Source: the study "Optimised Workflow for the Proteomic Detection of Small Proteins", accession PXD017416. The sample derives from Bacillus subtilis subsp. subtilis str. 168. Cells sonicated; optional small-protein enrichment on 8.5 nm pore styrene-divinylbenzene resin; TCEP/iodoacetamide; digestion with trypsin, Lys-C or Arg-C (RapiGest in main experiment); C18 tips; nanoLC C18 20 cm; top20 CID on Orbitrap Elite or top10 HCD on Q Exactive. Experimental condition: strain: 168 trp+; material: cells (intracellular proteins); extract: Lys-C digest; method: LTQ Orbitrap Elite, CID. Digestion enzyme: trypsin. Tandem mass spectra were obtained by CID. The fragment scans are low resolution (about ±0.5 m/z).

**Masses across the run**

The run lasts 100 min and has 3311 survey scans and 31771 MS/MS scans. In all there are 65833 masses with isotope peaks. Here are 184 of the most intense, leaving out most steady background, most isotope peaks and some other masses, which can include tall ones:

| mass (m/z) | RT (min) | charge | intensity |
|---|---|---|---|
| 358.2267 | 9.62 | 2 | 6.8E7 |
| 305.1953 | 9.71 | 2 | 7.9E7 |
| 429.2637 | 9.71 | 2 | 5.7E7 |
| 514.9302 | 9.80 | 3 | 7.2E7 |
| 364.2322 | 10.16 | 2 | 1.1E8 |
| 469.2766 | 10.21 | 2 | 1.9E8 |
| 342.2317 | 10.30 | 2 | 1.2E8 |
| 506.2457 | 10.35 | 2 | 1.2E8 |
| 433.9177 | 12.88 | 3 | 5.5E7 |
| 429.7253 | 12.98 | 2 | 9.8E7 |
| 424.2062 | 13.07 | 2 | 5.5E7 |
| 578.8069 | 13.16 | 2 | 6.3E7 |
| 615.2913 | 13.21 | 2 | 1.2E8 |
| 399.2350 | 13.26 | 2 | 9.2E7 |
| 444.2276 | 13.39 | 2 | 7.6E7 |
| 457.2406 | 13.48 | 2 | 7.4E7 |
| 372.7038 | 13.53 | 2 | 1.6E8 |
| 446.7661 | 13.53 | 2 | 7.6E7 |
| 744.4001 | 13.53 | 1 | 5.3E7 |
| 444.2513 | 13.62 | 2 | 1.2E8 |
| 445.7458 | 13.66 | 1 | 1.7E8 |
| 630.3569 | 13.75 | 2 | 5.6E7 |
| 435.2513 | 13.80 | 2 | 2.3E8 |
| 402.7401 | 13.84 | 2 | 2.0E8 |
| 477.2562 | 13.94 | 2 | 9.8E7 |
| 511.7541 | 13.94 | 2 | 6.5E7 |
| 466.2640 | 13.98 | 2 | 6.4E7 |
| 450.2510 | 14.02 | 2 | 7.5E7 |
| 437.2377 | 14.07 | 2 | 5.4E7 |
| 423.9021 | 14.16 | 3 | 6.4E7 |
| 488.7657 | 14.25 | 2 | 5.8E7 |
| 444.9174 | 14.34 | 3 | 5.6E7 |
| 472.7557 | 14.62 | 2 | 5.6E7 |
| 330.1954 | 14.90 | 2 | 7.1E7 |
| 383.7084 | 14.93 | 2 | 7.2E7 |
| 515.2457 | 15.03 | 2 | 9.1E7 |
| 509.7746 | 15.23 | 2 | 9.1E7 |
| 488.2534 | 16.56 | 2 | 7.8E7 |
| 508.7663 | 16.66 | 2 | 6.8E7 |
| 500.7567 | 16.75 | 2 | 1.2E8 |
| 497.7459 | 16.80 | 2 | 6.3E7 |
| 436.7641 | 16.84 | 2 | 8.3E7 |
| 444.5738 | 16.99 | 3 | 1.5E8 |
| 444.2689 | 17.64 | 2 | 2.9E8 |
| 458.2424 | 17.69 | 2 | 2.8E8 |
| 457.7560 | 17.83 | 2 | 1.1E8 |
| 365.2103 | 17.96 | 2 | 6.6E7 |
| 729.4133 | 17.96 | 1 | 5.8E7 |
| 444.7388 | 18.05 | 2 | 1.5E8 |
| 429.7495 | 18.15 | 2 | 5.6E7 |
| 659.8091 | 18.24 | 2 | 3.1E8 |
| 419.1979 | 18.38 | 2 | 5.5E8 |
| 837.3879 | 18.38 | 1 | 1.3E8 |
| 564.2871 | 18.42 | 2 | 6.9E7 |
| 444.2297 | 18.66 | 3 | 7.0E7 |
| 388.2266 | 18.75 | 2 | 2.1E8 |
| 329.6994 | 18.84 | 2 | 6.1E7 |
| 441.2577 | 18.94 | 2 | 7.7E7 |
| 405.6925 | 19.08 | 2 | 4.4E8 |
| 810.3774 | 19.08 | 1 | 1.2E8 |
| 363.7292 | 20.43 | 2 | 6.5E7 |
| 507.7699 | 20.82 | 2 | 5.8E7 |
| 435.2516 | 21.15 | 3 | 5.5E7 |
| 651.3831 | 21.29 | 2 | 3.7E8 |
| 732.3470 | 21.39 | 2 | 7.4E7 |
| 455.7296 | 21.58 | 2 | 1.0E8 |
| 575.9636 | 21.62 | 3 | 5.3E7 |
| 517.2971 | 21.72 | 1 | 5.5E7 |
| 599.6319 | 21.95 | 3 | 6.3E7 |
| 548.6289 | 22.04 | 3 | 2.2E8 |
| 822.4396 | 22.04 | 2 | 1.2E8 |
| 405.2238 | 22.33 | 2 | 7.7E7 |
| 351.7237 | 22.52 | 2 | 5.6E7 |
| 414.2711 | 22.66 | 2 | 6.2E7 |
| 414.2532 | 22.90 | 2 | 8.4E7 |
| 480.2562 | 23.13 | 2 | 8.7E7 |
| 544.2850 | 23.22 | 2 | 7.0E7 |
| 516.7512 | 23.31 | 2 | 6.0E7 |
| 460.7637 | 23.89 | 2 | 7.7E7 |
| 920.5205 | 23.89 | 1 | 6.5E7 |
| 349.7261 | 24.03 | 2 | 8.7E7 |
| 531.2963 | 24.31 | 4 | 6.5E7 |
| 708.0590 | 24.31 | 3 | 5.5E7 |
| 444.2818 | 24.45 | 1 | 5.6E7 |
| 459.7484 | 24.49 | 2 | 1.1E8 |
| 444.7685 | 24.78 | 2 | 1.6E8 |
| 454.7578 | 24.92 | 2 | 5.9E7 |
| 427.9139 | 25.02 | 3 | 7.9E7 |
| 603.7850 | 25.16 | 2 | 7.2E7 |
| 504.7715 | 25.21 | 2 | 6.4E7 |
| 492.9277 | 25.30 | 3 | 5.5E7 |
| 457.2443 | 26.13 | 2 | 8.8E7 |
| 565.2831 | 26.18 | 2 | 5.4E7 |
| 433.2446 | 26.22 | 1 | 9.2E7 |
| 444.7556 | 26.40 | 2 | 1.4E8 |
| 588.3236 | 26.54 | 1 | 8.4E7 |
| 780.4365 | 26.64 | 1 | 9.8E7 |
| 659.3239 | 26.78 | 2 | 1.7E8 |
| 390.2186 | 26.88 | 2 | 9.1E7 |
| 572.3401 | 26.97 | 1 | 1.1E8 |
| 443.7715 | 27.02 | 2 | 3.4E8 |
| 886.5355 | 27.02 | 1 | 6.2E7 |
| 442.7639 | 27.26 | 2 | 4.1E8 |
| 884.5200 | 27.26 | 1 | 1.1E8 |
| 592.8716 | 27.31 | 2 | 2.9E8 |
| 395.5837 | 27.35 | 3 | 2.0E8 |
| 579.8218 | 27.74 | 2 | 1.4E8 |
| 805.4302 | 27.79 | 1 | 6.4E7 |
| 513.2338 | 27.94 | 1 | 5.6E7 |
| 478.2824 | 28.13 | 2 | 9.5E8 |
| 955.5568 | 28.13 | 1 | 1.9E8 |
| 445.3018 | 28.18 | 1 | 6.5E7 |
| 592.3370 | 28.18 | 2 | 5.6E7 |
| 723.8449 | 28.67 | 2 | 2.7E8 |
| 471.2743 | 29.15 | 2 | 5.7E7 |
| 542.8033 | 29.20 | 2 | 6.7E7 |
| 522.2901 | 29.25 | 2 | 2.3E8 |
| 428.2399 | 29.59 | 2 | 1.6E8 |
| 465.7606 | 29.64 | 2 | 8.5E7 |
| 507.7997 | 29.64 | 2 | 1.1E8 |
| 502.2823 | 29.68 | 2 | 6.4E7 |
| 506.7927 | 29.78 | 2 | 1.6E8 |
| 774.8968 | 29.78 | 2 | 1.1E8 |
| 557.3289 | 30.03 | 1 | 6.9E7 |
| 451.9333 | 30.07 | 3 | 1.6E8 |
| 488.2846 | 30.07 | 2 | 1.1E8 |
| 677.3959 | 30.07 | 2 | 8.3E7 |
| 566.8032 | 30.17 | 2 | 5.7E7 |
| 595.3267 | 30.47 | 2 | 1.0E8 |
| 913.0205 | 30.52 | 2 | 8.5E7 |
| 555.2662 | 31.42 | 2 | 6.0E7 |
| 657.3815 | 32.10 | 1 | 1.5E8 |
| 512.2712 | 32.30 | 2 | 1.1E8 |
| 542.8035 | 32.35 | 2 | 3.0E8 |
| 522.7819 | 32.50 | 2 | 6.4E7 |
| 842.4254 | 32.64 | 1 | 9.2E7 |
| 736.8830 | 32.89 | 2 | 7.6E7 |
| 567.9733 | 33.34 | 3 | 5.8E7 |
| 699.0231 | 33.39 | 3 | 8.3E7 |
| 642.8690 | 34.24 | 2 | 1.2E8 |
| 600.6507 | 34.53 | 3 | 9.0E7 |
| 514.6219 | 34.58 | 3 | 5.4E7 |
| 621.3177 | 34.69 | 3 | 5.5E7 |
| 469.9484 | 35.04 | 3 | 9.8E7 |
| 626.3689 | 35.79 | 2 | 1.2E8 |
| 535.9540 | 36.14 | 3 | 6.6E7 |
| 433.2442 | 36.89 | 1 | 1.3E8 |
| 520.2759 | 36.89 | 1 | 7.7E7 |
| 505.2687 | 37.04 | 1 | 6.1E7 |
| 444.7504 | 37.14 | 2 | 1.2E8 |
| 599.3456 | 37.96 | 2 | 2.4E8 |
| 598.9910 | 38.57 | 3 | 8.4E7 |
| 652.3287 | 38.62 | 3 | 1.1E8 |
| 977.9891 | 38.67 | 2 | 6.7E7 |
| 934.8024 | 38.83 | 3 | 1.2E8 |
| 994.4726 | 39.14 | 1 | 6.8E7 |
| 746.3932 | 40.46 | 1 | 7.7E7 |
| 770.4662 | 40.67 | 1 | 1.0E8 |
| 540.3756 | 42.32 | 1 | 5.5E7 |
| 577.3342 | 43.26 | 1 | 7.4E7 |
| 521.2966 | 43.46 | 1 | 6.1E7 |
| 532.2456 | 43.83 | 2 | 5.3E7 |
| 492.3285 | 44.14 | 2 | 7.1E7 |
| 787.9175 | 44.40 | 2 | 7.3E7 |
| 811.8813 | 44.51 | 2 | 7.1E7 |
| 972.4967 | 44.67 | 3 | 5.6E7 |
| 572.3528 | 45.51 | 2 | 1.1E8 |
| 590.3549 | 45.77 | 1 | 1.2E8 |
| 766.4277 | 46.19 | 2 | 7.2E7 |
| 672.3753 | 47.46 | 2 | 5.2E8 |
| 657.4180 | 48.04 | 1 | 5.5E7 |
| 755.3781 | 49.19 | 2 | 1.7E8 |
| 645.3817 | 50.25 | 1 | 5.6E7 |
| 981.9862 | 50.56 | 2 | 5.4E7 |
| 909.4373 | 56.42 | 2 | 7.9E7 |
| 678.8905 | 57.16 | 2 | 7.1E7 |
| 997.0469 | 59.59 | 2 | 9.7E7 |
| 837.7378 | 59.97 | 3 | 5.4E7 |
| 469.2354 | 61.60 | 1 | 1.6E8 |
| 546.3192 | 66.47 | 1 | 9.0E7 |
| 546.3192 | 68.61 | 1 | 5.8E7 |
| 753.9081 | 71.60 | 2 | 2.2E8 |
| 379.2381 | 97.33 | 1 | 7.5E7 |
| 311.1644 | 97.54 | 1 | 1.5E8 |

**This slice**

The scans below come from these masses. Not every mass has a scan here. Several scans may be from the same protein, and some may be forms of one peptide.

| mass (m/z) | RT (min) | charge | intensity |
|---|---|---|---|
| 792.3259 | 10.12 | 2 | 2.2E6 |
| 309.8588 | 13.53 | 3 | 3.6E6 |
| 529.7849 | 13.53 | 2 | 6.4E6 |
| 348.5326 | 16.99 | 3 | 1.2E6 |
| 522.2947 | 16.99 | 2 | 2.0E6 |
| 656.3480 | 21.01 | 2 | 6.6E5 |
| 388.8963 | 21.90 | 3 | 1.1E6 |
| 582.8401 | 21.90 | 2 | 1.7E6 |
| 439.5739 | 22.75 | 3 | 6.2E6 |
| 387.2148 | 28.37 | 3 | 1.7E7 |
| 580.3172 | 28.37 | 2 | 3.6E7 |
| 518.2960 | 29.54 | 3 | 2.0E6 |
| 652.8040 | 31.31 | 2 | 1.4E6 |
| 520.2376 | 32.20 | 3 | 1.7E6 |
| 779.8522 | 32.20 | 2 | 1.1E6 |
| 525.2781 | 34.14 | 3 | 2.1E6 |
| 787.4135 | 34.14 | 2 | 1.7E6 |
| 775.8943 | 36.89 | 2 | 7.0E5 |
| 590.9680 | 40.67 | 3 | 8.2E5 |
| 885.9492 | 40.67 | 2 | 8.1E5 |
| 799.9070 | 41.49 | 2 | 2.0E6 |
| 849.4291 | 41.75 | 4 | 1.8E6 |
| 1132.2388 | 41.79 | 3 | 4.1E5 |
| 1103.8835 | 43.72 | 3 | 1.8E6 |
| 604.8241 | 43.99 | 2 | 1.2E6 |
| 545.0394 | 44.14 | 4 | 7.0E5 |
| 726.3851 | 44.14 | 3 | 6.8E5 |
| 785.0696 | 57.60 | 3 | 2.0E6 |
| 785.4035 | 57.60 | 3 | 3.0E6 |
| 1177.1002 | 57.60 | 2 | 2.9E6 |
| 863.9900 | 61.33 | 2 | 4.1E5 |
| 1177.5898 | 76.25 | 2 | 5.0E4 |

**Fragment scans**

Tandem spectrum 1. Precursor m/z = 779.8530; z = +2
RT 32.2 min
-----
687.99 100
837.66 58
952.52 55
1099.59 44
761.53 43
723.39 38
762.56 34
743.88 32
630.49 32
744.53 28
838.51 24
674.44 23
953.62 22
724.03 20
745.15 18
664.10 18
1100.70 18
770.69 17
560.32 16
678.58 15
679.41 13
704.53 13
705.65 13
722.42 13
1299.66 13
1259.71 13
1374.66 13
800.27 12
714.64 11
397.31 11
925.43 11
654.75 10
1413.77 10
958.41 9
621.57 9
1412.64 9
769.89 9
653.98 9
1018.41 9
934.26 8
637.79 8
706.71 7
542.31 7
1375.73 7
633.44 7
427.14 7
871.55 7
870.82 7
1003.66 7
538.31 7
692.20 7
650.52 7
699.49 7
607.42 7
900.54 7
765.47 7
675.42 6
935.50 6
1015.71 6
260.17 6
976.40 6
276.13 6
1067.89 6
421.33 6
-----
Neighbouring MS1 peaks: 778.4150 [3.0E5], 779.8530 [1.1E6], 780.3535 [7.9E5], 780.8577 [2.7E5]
Peak labels: y2 +LK (260.17), y3 +H (397.31), y4 +Y (560.32), y5 +N (674.44), y6 +Y (837.66), y7 +D (952.52), y8 +F (1099.59), y9 +C[Carbamidomethyl] (1259.71), y9(2+) (630.49), y10 +D (1374.66), y10(2+) (687.99), y11(2+) +A (723.39), b5 (607.42), b6 +D (722.42), b10 (1299.66), b10(2+) (650.52), b11 +L (1412.64), y4-H2O (542.31), y9-H2O(2+) (621.57), precursor-H2O(2+) (770.69), y5+i (675.42), y6+i (838.51), y7+i (953.62), y8+i (1100.70), y10+i (1375.73), b11+i (1413.77)
ID: IADC[Carbamidomethyl]FDYNYHLK, probability 99%
Protein: Adenylosuccinate lyase (purB, P12047)

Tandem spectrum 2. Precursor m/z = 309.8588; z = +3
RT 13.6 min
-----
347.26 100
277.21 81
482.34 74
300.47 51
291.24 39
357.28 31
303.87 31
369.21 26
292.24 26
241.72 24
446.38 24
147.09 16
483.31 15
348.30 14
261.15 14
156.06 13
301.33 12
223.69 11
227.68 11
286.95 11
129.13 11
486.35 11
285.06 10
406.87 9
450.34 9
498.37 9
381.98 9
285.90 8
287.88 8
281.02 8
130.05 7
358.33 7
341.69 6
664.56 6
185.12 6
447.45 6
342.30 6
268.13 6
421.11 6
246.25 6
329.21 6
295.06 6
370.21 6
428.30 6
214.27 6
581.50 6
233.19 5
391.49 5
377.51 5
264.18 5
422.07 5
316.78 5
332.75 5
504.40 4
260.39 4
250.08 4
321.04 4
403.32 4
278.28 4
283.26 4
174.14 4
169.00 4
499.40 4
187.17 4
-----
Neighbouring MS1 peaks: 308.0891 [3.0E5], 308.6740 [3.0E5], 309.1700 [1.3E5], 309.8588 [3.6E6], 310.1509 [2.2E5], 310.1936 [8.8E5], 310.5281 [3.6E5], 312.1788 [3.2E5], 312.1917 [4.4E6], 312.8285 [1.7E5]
Peak labels: y1 +K (147.09), y2 +V (246.25), y3 +T (347.26), y4 +V (446.38), y4(2+) (223.69), b3 +PRD (369.21), b4 +I (482.34), b4(2+) (241.72), b5 +V (581.50), b5(2+) (291.24), b6(2+) +T (341.69), y1-H2O (129.13), y7-H2O(2+) (406.87), precursor-H2O(3+) (303.87), b3+i (370.21), y4+i (447.45), b4+i (483.31)
ID: PRDIVTVK, probability 99%
Protein: Dihydroxy-acid dehydratase (ilvD, P51785)

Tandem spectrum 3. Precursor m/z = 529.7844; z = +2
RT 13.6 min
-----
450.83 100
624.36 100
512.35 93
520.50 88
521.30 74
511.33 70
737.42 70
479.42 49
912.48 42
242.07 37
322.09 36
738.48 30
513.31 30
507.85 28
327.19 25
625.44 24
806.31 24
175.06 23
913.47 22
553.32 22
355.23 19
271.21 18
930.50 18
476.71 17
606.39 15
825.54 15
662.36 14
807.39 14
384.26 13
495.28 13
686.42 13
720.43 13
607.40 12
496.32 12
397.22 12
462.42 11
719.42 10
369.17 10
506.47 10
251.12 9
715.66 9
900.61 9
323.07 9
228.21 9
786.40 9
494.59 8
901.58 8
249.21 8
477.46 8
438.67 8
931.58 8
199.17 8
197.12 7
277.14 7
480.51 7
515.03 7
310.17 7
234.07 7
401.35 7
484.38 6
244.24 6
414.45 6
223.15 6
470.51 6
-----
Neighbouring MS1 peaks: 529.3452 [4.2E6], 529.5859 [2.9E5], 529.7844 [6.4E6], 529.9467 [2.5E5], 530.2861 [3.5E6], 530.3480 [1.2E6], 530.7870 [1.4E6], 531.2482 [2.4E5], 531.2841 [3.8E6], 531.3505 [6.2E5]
Peak labels: y2 +SK (234.07), y3 +Y (397.22), y4 +R (553.32), y4(2+) (277.14), y5 +A (624.36), y6 +L (737.42), y7 +Y (900.61), y7(2+) (450.83), y8(2+) +G (479.42), b3 +TGY (322.09), b6 +LAR (662.36), b7 +Y (825.54), b8 +S (912.48), y5-H2O (606.39), y6-H2O (719.42), y6-NH3 (720.43), precursor-H2O(2+) (520.50), y5+i (625.44), y6+i (738.48), b8+i (913.47)
ID: TGYLARYSK, probability 99%
Protein: Dihydroxy-acid dehydratase (ilvD, P51785)

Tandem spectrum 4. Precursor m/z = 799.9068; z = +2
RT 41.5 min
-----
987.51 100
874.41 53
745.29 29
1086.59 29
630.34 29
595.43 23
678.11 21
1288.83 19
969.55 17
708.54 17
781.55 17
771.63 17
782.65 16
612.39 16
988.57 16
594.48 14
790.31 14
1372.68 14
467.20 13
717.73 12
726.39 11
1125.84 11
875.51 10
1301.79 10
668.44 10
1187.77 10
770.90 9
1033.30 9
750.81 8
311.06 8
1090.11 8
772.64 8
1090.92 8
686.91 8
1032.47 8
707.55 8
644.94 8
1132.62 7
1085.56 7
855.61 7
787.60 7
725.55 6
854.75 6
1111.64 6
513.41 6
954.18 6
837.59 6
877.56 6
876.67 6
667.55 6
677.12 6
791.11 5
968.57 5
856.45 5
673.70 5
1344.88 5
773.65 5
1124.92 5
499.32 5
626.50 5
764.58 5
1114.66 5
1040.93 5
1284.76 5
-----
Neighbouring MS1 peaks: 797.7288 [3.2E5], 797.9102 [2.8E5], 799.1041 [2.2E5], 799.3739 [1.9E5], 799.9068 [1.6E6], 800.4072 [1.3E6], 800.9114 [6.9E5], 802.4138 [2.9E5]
Peak labels: y2 +YE (311.06), y3 +R (467.20), y4 +Y (630.34), y5 +D (745.29), y6 +E (874.41), y7 +I (987.51), y8 +V (1086.59), y9 +T (1187.77), y10 +N (1301.79), y11 +A (1372.68), y11(2+) (686.91), b5 (513.41), b6 +V (612.39), b7 +I (725.55), b9 +ED (969.55), b10 +Y (1132.62), b11 +R (1288.83), b11(2+) (644.94), b12(2+) +Y (726.39), y11-H2O(2+) (678.11), b6-NH3 (595.43), b7-H2O (707.55), b7-NH3 (708.54), b8-NH3 (837.59), b10-H2O (1114.66), y9(2+) or b6-H2O (594.48), y6+i (875.51), y7+i (988.57)
ID: LLANTVIEDYRYE, probability 99%
Protein: Phosphoribosylformylglycinamidine synthase subunit PurS (purS, P12049)

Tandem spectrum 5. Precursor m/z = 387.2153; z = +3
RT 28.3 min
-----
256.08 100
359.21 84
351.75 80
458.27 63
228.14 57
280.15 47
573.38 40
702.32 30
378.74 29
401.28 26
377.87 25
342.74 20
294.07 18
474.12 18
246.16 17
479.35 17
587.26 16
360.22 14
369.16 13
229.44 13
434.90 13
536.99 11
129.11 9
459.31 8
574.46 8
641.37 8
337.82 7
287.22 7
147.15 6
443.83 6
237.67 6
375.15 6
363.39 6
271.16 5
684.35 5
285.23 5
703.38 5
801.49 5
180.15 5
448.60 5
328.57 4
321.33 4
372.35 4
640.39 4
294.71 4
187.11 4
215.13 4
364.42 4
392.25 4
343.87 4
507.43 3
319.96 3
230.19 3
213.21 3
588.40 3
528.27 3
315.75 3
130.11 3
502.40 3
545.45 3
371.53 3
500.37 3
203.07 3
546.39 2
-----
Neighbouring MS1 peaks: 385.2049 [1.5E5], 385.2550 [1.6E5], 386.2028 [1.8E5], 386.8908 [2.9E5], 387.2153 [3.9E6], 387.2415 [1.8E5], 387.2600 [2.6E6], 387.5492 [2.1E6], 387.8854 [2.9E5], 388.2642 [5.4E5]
Peak labels: y1 +K (147.15), y2 +V (246.16), y3 +L (359.21), y4 +V (458.27), y5 +D (573.38), y5(2+) (287.22), y8(2+) +RDL (479.35), y9(2+) +D (536.99), b2 +SD (203.07), b4 +RD (474.12), b5 +L (587.26), b5(2+) (294.07), b6 +D (702.32), b6(2+) (351.75), b9(2+) +VLV (507.43), y1-H2O (129.11), y2-H2O (228.14), b6-H2O(2+) (342.74), b7(2+) or y7(2+) (401.28), y3+i (360.22), y4+i (459.31), y5+i (574.46), b5+i (588.40), b6+i (703.38)
ID: SDRDLDVLVK, probability 99%
Protein: Phosphoribosylformylglycinamidine synthase subunit PurS (purS, P12049)

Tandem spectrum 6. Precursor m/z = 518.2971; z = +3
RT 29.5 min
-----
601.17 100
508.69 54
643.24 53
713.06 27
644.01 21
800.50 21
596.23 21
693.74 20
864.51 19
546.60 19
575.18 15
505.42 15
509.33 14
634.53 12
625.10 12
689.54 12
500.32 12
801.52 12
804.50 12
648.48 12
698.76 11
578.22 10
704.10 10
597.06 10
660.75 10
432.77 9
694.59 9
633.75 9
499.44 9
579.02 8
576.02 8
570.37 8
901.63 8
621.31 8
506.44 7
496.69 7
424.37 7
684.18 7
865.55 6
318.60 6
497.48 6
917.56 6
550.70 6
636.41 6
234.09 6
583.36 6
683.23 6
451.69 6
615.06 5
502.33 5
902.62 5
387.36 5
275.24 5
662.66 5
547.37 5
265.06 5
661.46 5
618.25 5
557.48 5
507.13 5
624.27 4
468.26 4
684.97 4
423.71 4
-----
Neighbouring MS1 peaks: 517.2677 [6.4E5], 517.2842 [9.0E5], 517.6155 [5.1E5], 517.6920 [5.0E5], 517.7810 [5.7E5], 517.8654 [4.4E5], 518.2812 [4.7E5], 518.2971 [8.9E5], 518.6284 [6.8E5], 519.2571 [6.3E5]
Peak labels: y5 (505.42), y7 +AL (689.54), y8 +D (804.50), y13(2+) (648.48), y14(2+) +E (713.06), b5 (499.44), b6 +H (636.41), b8 +LD (864.51), b12(2+) (625.10), b8(2+) or y13(3+) (432.77), b14(2+) or y14-H2O(2+) (704.10), b8+i (865.55)
ID: KEGALHLDALTVTGK, probability 99%
Protein: Dihydroxy-acid dehydratase (ilvD, P51785)

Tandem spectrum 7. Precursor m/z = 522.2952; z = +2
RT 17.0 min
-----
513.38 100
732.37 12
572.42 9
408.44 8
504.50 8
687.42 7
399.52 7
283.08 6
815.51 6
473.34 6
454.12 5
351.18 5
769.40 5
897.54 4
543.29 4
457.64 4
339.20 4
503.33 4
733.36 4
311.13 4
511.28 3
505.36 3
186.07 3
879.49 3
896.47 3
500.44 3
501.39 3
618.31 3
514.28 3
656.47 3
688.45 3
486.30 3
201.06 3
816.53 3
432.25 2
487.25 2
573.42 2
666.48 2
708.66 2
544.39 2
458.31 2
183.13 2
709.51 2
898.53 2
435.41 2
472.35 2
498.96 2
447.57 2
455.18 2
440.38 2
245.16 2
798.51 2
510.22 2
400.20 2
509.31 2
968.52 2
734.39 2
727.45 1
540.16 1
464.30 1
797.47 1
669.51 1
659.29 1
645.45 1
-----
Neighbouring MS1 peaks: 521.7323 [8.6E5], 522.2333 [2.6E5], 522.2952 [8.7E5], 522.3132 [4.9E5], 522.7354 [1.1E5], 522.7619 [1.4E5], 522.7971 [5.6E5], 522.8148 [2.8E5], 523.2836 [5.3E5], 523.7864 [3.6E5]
Peak labels: y4 (473.34), y5 +V (572.42), y6 +D (687.42), y7 +Q (815.51), y7(2+) (408.44), y2-H2O (186.07), y8-H2O (896.47), b3-H2O (339.20), b4-H2O (454.12), b8-H2O (879.49), a2 (201.06), a5 (543.29), precursor-H2O(2+) (513.38), y5+i (573.42), y6+i (688.45), y7+i (816.53)
ID: EVQDVRIGK, probability 99%
Protein: Phosphoribosylformylglycinamidine synthase subunit PurS (purS, P12049)

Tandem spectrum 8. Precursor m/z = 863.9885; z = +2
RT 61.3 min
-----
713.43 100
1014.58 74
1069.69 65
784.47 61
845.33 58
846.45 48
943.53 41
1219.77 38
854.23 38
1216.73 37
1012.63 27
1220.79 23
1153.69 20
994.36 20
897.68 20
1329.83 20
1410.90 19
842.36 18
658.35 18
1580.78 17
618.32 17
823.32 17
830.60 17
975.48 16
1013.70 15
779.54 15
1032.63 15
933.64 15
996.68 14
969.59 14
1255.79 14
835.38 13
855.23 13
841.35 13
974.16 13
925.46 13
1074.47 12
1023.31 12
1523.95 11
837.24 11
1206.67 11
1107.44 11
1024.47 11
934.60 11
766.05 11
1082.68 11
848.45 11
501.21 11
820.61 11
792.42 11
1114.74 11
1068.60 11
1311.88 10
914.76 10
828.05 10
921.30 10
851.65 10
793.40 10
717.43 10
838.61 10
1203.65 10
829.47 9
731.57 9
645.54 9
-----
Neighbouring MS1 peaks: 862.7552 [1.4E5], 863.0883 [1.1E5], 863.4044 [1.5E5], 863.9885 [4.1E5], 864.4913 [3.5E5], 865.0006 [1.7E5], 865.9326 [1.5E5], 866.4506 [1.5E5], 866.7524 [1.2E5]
Peak labels: y7 (713.43), y8 +A (784.47), y9 +L (897.68), y10 +N[Deamidated] (1012.63), y11 +G (1069.69), y12 +F (1216.73), y13 +L (1329.83), b7 (658.35), b9 +GN[Deamidated] (830.60), b10 +L (943.53), b11 +A (1014.58), b17 (1580.78), b10-H2O (925.46), b11-H2O (996.68), y10+i (1013.70)
ID: GGLAVLFGN[Deamidated]LAPDGAIIK, probability 99%
Protein: Dihydroxy-acid dehydratase (ilvD, P51785)

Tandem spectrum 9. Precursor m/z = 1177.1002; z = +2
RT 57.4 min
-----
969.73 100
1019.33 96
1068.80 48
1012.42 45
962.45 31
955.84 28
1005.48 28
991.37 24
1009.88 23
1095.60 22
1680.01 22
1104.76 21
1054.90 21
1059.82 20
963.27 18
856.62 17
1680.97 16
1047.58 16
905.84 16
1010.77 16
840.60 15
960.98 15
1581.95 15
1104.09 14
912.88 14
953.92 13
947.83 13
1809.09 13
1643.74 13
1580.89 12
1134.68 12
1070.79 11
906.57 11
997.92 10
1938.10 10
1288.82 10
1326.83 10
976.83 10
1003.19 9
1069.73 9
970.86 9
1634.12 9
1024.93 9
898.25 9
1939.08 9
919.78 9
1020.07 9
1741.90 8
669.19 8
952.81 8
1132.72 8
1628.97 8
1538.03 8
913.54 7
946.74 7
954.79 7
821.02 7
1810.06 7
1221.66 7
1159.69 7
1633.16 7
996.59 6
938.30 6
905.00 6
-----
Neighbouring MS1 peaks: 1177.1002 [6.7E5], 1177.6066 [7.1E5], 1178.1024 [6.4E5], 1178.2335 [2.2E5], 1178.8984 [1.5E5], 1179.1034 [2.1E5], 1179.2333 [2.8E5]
Relative to scan 4, this peptide measures about 754.39 Da heavier. Recurring here: scan 4's b10 and b11. Moved by the same mass: that scan's y3 to 1221.66 (y10 here), y6 to 1628.97 (y13 here), y7 to 1741.90 (y14 here).
Peak labels: y10 (1221.66), y13 +EDY (1628.97), y14 +I (1741.90), b10 (1132.72), b11 +R (1288.82), b13 +YE (1580.89), b14 +V (1680.01), b14(2+) (840.60), b15 +E (1809.09), b15(2+) (905.00), b16 +E (1938.10), b17(2+) +V (1019.33), b18(2+) +V (1068.80), b19(2+) +A (1104.09), y9-H2O (1047.58), y16-H2O(2+) (962.45), b9 or b16(2+) (969.73), b14+i (1680.97), b15+i (1810.06), b16+i (1939.08)
ID: LLANTVIEDYRYEVEEVVAQ, probability 99%
Protein: Phosphoribosylformylglycinamidine synthase subunit PurS (purS, P12049)

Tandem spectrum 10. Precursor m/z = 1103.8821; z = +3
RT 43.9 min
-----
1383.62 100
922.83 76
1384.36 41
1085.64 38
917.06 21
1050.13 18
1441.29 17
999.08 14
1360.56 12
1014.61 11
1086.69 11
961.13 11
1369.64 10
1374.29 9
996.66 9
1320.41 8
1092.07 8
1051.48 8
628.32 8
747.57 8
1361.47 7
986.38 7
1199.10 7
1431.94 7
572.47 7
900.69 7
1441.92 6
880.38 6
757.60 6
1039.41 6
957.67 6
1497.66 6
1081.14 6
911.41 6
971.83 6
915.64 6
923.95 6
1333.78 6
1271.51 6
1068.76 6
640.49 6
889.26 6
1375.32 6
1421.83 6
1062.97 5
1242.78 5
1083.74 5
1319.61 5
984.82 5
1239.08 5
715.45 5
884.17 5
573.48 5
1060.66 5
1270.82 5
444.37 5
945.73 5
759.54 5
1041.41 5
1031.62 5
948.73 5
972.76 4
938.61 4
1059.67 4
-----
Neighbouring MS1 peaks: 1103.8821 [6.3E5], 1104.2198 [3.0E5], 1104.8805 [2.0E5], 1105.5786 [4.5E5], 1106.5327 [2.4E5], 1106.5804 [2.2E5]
Peak labels: y5 (572.47), y8 +VQ[Deamidated]D (915.64), y18(2+) (1050.13), y21(2+) +AVQ (1199.10), y22(2+) +S (1242.78), y25(2+) +PQG (1383.62), y25(3+) (922.83), y26(2+) +D (1441.29), y26(3+) (961.13), y27(3+) +L (999.08), b25(2+) (1369.64), y25-H2O(3+) (917.06), b25-H2O(2+) (1360.56)
ID: ESVLDPQGSAVQHALHSMTYNEVQ[Deamidated]DVRIGK, probability 55%; ESVLDPQGSAVQHALHSMTYN[Deamidated]EVQDVRIGK, probability 15%; something unlisted, probability 30%
Too few site-determining ions to place the modification firmly.
Protein: Phosphoribosylformylglycinamidine synthase subunit PurS (purS, P12049), if the peptide is right

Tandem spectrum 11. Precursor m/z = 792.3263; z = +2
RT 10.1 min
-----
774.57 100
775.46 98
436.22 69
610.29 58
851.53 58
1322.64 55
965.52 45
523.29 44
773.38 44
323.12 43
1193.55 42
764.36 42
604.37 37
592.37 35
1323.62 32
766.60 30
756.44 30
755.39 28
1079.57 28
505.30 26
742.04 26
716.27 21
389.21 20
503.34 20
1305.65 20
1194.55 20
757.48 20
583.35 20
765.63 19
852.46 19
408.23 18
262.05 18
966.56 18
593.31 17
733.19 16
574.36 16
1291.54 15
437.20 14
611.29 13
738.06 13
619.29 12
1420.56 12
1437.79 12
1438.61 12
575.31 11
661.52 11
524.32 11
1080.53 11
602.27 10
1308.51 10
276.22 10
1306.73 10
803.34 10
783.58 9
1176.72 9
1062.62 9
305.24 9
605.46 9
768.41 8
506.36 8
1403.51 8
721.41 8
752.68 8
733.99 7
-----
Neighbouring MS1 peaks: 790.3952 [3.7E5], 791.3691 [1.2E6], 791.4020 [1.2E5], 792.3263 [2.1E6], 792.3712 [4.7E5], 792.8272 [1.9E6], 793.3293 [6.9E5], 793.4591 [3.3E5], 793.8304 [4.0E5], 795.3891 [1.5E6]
Peak labels: y2 +EK (276.22), y3 +L (389.21), y4 +N (503.34), y5 +T (604.37), y6 +C[Carbamidomethyl] (764.36), y7 +S (851.53), y8 +N (965.52), y9 +N (1079.57), y10 +N (1193.55), y11 +E (1322.64), y12(2+) +C[Carbamidomethyl] (742.04), b2 +TC[Carbamidomethyl] (262.05), b4 +EN (505.30), b5 +N (619.29), b11 (1308.51), b5-NH3 (602.27), b6-NH3 (716.27), b7-NH3 (803.34), b11-NH3 (1291.54), b12-NH3 (1420.56), b6 or y12-H2O(2+) (733.19), precursor-H2O(2+) (783.58), b4+i (506.36), y5+i (605.46), y7+i (852.46), y8+i (966.56), y9+i (1080.53), y10+i (1194.55), y11+i (1323.62)
ID: TC[Carbamidomethyl]ENNNSC[Carbamidomethyl]TNLEK, probability 99%
Protein: Sporulation-delaying protein SdpA (sdpA, O34889)

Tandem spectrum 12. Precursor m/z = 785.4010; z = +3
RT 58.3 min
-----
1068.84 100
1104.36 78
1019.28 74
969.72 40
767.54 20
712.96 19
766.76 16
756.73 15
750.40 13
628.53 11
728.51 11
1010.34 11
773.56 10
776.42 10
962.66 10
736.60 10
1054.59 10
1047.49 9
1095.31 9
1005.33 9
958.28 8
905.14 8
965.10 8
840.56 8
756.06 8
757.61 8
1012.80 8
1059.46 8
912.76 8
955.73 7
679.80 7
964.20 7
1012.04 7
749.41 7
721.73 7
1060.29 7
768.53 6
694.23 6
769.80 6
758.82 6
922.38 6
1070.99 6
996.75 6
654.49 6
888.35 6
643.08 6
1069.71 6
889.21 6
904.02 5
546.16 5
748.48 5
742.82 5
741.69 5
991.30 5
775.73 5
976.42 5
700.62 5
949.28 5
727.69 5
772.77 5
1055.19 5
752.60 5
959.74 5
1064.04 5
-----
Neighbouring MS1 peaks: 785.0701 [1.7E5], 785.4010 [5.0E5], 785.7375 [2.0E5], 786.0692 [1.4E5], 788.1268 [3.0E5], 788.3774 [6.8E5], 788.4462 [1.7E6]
Peak labels: no assignments
ID: unidentified

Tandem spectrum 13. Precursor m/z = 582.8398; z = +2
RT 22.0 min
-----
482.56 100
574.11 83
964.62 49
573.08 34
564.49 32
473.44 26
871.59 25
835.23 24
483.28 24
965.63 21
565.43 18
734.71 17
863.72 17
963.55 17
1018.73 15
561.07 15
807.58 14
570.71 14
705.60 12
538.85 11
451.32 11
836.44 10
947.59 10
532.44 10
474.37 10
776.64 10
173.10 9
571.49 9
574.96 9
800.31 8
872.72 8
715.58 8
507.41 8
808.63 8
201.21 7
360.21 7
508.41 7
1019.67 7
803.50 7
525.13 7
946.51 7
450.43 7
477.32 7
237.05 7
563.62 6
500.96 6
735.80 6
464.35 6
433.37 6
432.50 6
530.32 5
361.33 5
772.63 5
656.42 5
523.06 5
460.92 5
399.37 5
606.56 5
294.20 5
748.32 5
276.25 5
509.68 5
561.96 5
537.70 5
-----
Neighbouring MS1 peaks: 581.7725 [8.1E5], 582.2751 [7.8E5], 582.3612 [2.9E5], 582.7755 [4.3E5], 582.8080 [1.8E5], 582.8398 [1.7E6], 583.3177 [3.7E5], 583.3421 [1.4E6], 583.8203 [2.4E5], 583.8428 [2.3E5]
Peak labels: y2 +FK (294.20), y4 +GV (450.43), y5 +R (606.56), y6 +V (705.60), y7 +A (776.64), y8 +S (863.72), y9 +T (964.62), y10(2+) +V (532.44), b2 +TV (201.21), b7 (715.58), b8 +G (772.63), b9 +V (871.59), b10 +F (1018.73), y2-H2O (276.25), y4-NH3 (433.37), y9-NH3 (947.59), precursor-H2O(2+) (574.11), b9+i (872.72), y9+i (965.63), b10+i (1019.67)
ID: TVTSAVRGVFK, probability 99%
Protein: GTP cyclohydrolase 1 (folE, P19465)

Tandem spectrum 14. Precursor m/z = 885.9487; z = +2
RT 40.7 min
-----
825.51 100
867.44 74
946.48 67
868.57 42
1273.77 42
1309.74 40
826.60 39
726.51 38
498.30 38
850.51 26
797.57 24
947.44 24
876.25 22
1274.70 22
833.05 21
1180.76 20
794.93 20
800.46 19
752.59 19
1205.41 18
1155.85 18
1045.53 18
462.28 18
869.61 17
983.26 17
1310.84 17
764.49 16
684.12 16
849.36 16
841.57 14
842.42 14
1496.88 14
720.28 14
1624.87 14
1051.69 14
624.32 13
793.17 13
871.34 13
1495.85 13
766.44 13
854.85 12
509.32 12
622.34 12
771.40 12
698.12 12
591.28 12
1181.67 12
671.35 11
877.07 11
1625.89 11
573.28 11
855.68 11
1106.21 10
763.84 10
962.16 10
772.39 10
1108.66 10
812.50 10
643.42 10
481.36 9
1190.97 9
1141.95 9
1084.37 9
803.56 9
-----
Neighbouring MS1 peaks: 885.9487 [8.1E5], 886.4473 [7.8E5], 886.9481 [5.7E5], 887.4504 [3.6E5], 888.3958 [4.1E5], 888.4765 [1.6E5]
Peak labels: y3 +WEK (462.28), y4 +E (591.28), y5 +E (720.28), y6 +E (849.36), y7 +P (946.48), y8 +V (1045.53), y10 +VQ[Deamidated] (1273.77), b4 (498.30), b6 +VQ[Deamidated] (726.51), b7 +V (825.51), b9 +PE (1051.69), b10 +E (1180.76), b11 +E (1309.74), b12 +W (1495.85), b13 +E (1624.87), y4-H2O (573.28), b4-NH3 (481.36), a7 (797.57), b7+i (826.60), y7+i (947.44), b10+i (1181.67), y10+i (1274.70), b11+i (1310.84), b12+i (1496.88), b13+i (1625.89)
ID: RILDVQ[Deamidated]VPEEEWEK, probability 95%
Protein: Dihydroxy-acid dehydratase (ilvD, P51785)

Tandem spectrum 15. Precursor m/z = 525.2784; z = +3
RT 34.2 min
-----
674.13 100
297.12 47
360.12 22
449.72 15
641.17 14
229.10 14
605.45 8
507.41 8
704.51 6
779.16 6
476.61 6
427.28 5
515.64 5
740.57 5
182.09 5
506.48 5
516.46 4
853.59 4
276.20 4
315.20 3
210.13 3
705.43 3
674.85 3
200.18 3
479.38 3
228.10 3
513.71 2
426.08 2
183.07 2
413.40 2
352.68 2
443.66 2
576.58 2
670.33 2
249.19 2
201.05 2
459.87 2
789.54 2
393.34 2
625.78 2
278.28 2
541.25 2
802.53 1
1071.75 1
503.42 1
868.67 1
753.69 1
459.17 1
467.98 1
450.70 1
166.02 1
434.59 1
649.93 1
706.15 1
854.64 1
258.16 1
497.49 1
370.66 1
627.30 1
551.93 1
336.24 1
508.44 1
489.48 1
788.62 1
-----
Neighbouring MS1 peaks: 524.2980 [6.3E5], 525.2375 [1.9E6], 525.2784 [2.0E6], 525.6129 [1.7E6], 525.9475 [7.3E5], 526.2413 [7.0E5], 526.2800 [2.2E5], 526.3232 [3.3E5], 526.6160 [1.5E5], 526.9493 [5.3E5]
Peak labels: y2 +EK (276.20), y5 +EAE (605.45), y6 +V (704.51), y6(2+) (352.68), y11(2+) (674.13), y11(3+) (449.72), b2 +QV (228.10), b6-NH3 (740.57), b7-NH3 (853.59), b11-H2O(2+) (641.17), a2 (200.18), a3 (297.12), y6+i (705.43), b7-NH3+i (854.64)
ID: QVPFRELVEAEEK, probability 99%
Protein: Adenylosuccinate lyase (purB, P12047)

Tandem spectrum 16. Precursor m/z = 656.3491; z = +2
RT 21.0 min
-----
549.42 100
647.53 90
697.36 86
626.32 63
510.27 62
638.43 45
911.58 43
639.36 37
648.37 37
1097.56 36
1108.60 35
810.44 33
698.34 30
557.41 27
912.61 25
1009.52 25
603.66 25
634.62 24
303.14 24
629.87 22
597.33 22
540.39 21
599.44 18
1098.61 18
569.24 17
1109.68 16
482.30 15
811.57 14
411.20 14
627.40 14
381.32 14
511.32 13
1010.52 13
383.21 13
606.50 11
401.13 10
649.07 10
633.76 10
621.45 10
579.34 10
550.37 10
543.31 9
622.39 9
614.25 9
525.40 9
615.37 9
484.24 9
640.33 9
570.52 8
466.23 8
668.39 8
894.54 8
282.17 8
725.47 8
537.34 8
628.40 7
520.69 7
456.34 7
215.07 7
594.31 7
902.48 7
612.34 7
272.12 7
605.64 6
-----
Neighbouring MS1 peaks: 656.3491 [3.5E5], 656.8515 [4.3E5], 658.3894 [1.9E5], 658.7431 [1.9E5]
Peak labels: no assignments
ID: no reliable match

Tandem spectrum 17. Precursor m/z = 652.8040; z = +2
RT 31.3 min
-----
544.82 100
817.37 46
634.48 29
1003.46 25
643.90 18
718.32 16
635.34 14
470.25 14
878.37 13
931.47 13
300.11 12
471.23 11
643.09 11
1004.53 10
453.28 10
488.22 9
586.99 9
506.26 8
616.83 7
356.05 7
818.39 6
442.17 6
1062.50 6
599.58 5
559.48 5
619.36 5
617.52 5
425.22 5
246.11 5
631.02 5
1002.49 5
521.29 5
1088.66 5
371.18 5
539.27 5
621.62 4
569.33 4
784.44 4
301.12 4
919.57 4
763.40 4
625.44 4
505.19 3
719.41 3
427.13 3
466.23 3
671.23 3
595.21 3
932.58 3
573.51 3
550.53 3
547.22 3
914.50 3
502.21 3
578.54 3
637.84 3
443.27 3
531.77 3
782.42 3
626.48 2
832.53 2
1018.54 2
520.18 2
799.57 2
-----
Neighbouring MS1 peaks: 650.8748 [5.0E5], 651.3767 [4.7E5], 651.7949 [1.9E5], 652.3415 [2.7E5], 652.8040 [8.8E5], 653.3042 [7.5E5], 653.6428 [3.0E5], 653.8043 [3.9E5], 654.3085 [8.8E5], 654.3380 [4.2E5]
Peak labels: y4 (506.26), y5 +L (619.36), y7 +PT (817.37), y8 +N (931.47), y8(2+) (466.23), y9 +M (1062.50), y9(2+) (531.77), b4 (488.22), b8 (914.50), b4-H2O (470.25), b7-NH3 (782.42), precursor-H2O(2+) (643.90), y7+i (818.39), y8+i (932.58)
ID: ELMNPTLDDEK, probability 99%
Protein: Uncharacterized protein YezA (yezA, O31505)

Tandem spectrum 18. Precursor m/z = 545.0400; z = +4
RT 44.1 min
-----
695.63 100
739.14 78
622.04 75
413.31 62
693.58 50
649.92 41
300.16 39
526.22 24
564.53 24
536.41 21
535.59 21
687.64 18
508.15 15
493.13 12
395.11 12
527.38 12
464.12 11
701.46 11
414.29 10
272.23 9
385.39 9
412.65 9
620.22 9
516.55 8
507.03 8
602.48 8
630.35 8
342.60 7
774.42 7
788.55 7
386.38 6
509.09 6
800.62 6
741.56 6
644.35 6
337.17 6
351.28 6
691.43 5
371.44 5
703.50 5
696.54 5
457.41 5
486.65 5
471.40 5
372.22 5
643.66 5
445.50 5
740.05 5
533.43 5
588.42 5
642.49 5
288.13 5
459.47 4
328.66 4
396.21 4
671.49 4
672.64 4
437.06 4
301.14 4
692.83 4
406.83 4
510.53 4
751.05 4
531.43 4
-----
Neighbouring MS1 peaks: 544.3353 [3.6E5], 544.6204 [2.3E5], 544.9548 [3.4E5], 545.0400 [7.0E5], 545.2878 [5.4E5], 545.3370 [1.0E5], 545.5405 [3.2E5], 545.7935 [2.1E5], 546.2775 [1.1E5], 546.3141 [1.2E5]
Peak labels: y8(2+) (508.15), y9(2+) +I (564.53), y10(2+) +D (622.04), y11(2+) +F (695.63), y11(3+) (464.12), y12(2+) +S (739.14), y12(3+) (493.13), y16(3+) (649.92), y17(3+) +M (693.58), b6 (701.46), b9(2+) +SFD (526.22)
ID: VMRENASFDINRILEIEK, probability 90%
Protein: Adenylosuccinate lyase (purB, P12047)

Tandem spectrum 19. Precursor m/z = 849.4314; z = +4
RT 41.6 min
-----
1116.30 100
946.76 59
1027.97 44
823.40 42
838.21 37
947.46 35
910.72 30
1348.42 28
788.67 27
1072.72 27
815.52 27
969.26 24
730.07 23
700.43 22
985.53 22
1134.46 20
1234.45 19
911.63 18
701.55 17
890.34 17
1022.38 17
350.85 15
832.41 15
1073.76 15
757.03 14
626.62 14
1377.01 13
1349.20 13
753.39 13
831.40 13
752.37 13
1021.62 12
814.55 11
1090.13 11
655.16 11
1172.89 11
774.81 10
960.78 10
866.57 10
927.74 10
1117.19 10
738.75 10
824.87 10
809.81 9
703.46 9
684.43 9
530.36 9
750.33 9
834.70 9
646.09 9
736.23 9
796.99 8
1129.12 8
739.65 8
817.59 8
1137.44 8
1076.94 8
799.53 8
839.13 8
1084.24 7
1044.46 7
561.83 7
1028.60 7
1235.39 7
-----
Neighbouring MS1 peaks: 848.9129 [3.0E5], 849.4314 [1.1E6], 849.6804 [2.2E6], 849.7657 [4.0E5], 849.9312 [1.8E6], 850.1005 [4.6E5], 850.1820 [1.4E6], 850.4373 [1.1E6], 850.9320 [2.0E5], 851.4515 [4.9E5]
Peak labels: y4 (530.36), y6 +GI (700.43), y6(2+) (350.85), y7 +D (815.52), y16(2+) (910.72), y19(2+) +PAV (1044.46), y20(2+) +G (1072.72), y21(2+) +E (1137.44), y25(3+) (927.74), y26(3+) +G (946.76), y28(3+) +QN[Deamidated] (1027.97), b10 (985.53), b11(2+) +H (561.83), b12(2+) +E (626.62), b13(2+) +G (655.16), b14(2+) +P (703.46), b16(2+) +AV (788.67), b17(2+) +V (838.21), b19(2+) +FD (969.26), b21(2+) +SQ (1076.94), b22(2+) +D (1134.46), b23(3+) +E (799.53), b24(3+) +A (823.40), b26(2+) +LD (1348.42), b27(2+) +G (1377.01), y13(2+) or b15-H2O(2+) (730.07), b24(2+) or b12-NH3 (1234.45)
ID: TGGVQN[Deamidated]GITRHEGPAVVFDSQDEALDGIINRK, probability 75%; TGGVQ[Deamidated]NGITRHEGPAVVFDSQDEALDGIINRK, probability 10%; something unlisted, probability 15%
Too few site-determining ions to place the modification firmly.
Protein: Dihydroxy-acid dehydratase (ilvD, P51785)

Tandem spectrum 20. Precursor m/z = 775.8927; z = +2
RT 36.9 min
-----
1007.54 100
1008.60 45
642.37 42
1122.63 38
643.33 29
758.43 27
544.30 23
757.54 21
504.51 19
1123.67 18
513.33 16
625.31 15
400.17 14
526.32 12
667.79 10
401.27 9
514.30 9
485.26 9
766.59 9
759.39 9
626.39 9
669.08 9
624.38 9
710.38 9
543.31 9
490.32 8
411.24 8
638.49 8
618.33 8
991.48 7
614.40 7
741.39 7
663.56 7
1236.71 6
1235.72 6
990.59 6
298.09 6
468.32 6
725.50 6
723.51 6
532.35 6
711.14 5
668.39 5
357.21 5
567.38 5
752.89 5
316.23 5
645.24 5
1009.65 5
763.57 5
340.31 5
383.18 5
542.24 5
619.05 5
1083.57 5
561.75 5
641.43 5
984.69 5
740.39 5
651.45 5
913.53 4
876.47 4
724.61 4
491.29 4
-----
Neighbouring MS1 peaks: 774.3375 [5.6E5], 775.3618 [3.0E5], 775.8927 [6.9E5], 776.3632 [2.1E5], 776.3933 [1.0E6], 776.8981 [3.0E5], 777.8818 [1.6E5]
Peak labels: y3 +HAL (340.31), y4 +Q (468.32), y5 +V (567.38), y6 +A (638.49), y7 +S (725.50), y10 +PQG (1007.54), y10(2+) (504.51), y11 +D (1122.63), y12 +L (1235.72), y12(2+) (618.33), y13(2+) +V (667.79), b3 +ESV (316.23), b5 +LD (544.30), b6 +P (641.43), b9 +QGS (913.53), b10 +A (984.69), b11 +V (1083.57), b14(2+) +QHA (710.38), y10-NH3 (990.59), b3-H2O (298.09), b4-H2O (411.24), b5-H2O (526.32), a7 (741.39), y10+i (1008.60), y11+i (1123.67)
ID: ESVLDPQGSAVQHAL, probability 99%
Protein: Phosphoribosylformylglycinamidine synthase subunit PurS (purS, P12049)

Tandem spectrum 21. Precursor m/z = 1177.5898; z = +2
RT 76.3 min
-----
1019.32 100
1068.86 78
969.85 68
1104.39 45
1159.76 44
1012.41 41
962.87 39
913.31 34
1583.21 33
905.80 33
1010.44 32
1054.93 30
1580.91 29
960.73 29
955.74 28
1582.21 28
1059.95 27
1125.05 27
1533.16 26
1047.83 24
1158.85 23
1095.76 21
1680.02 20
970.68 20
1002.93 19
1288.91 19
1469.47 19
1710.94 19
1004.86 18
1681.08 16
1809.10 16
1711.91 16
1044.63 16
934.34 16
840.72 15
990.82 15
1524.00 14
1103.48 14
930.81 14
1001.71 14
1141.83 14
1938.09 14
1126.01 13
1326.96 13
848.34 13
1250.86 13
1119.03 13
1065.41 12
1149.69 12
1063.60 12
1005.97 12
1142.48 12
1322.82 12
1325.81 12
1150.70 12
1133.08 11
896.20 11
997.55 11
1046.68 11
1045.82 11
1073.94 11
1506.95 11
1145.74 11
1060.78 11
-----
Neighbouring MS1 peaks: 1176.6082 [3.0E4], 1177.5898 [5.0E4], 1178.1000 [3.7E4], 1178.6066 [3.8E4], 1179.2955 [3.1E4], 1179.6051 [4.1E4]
Peak labels: no assignments
ID: not identified

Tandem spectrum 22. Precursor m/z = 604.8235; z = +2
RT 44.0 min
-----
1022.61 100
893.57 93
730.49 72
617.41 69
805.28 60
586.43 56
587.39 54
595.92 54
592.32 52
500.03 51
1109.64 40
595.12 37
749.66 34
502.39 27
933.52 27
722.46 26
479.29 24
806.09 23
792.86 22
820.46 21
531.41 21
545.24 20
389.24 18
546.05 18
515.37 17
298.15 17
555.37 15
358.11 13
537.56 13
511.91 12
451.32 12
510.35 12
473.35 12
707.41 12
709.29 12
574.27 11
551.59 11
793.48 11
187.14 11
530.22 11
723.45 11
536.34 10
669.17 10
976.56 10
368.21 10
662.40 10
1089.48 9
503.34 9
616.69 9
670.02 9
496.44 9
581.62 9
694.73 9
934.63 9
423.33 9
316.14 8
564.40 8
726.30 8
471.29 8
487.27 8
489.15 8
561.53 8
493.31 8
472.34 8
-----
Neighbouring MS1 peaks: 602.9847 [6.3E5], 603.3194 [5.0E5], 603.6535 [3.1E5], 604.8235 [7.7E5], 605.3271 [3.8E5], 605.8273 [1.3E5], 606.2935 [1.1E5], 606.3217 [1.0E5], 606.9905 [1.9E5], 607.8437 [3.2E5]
Peak labels: y3 +LEK (389.24), y4 +L (502.39), y5 +D (617.41), y6 +L (730.49), y7 +Y (893.57), y8 +E (1022.61), y8(2+) (511.91), y9 +S (1109.64), y9(2+) (555.37), b2 +VS (187.14), b3 +E (316.14), b4 +Y (479.29), b5 +L (592.32), b6 +D (707.41), b7 +L (820.46), b8 +L (933.52), b3-H2O (298.15), b5-H2O (574.27), a4 (451.32), a5 (564.40), precursor-H2O(2+) (595.92), y4+i (503.34), b8+i (934.63)
ID: VSEYLDLLEK, probability 99%
Protein: Uncharacterized protein YezA (yezA, O31505)

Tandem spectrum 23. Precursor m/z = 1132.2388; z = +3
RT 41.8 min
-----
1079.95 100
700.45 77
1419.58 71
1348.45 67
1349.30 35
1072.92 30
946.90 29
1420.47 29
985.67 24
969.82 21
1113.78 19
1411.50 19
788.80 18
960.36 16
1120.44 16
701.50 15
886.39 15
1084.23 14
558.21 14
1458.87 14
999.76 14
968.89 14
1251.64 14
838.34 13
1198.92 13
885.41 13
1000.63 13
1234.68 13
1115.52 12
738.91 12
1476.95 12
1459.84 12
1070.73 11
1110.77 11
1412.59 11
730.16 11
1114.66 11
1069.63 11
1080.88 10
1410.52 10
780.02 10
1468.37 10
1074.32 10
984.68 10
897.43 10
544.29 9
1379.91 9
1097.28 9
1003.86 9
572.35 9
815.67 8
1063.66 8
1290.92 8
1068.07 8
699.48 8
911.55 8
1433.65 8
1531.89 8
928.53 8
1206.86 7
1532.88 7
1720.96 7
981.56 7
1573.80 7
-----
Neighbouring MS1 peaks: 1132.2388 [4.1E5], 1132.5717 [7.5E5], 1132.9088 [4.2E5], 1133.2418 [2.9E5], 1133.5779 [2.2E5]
Peak labels: y6 (700.45), y7 +D (815.67), y8 +L (928.53), y9 +A (999.76), y13 (1458.87), y14 +D (1573.80), y15 +F (1720.96), y20(2+) (1072.92), y26(2+) (1419.58), y26(3+) (946.90), y30(3+) (1079.95), b6 (558.21), b10 (985.67), b12 +HE (1251.64), b15(2+) +GPA (738.91), b16(2+) +V (788.80), b17(2+) +V (838.34), b19(2+) +FD (968.89), b23(2+) (1198.92), b25(2+) +AL (1290.92), b26(2+) +D (1348.45), b28(2+) +GI (1433.65), y9-H2O (981.56), y10-H2O (1110.77), y26-H2O(2+) (1410.52), y28-H2O(2+) (1531.89), y13(2+) or b15-H2O(2+) (730.16), y17(2+) or b19-H2O(2+) (960.36), y27(2+) or b15 (1476.95), y6+i (701.50), y13+i (1459.84)
ID: TGGVQN[Deamidated]GITRHEGPAVVFDSQDEALDGIINRK, probability 75%; TGGVQ[Deamidated]NGITRHEGPAVVFDSQDEALDGIINRK, probability 5%; something unlisted, probability 20%
Too few site-determining ions to place the modification firmly.
Protein: Dihydroxy-acid dehydratase (ilvD, P51785), if the peptide is right

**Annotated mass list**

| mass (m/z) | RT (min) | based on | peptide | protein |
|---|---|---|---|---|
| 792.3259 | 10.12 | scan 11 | TC[Carbamidomethyl]ENNNSC[Carbamidomethyl]TNLEK | sdpA |
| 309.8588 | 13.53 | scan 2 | PRDIVTVK | ilvD |
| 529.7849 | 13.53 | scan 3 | TGYLARYSK | ilvD |
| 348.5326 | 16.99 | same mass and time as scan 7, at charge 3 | EVQDVRIGK | purS |
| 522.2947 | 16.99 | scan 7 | EVQDVRIGK | purS |
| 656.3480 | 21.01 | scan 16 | not assigned | - |
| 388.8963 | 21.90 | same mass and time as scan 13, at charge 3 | TVTSAVRGVFK | folE |
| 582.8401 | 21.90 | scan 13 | TVTSAVRGVFK | folE |
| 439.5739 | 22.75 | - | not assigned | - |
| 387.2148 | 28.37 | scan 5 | SDRDLDVLVK | purS |
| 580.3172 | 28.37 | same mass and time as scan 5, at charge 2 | SDRDLDVLVK | purS |
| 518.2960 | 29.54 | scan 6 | KEGALHLDALTVTGK | ilvD |
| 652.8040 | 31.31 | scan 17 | ELMNPTLDDEK | yezA |
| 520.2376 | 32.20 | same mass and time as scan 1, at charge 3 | IADC[Carbamidomethyl]FDYNYHLK | purB |
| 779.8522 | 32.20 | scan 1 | IADC[Carbamidomethyl]FDYNYHLK | purB |
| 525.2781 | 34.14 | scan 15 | QVPFRELVEAEEK | purB |
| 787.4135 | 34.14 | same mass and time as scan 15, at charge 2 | QVPFRELVEAEEK | purB |
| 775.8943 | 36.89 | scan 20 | ESVLDPQGSAVQHAL | purS |
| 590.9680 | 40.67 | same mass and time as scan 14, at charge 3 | RILDVQ[Deamidated]VPEEEWEK | ilvD |
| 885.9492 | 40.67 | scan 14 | RILDVQ[Deamidated]VPEEEWEK | ilvD |
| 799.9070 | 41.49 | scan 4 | LLANTVIEDYRYE | purS |
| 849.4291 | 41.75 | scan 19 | TGGVQN[Deamidated]GITRHEGPAVVFDSQDEALDGIINRK (site uncertain) | ilvD |
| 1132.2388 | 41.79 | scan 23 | TGGVQN[Deamidated]GITRHEGPAVVFDSQDEALDGIINRK (uncertain) | ilvD, if the peptide is right |
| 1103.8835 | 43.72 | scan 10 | ESVLDPQGSAVQHALHSMTYNEVQ[Deamidated]DVRIGK (uncertain) | purS, if the peptide is right |
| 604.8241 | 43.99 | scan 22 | VSEYLDLLEK | yezA |
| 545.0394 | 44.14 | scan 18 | VMRENASFDINRILEIEK | purB |
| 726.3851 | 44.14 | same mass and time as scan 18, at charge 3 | VMRENASFDINRILEIEK | purB |
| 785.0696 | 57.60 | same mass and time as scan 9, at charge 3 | LLANTVIEDYRYEVEEVVAQ | purS |
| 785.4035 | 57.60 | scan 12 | not assigned | - |
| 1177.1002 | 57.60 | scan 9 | LLANTVIEDYRYEVEEVVAQ | purS |
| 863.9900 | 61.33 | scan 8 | GGLAVLFGN[Deamidated]LAPDGAIIK | ilvD |
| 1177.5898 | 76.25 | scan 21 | not assigned | - |

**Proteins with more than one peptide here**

- Scans 1, 15 and 18: 3 peptides of Adenylosuccinate lyase (purB, P12047). These scans cover residues 47-64, 386-398 and 408-419 of its 431 residues.
- Scans 2, 3, 6, 8, 14 and 19: 6 peptides of Dihydroxy-acid dehydratase (ilvD, P51785). These scans cover residues 249-256, 334-348, 376-425, 510-523 and 537-545 of its 558 residues. Scan 23 may belong here too.
- Scans 4, 5, 7, 9 and 20: 5 peptides of Phosphoribosylformylglycinamidine synthase subunit PurS (purS, P12049). These scans cover residues 12-26, 33-41, 50-59 and 65-84 of its 84 residues. Scan 10 may belong here too.
- Scans 17 and 22: 2 peptides of Uncharacterized protein YezA (yezA, O31505). These scans cover residues 15-35 of its 68 residues.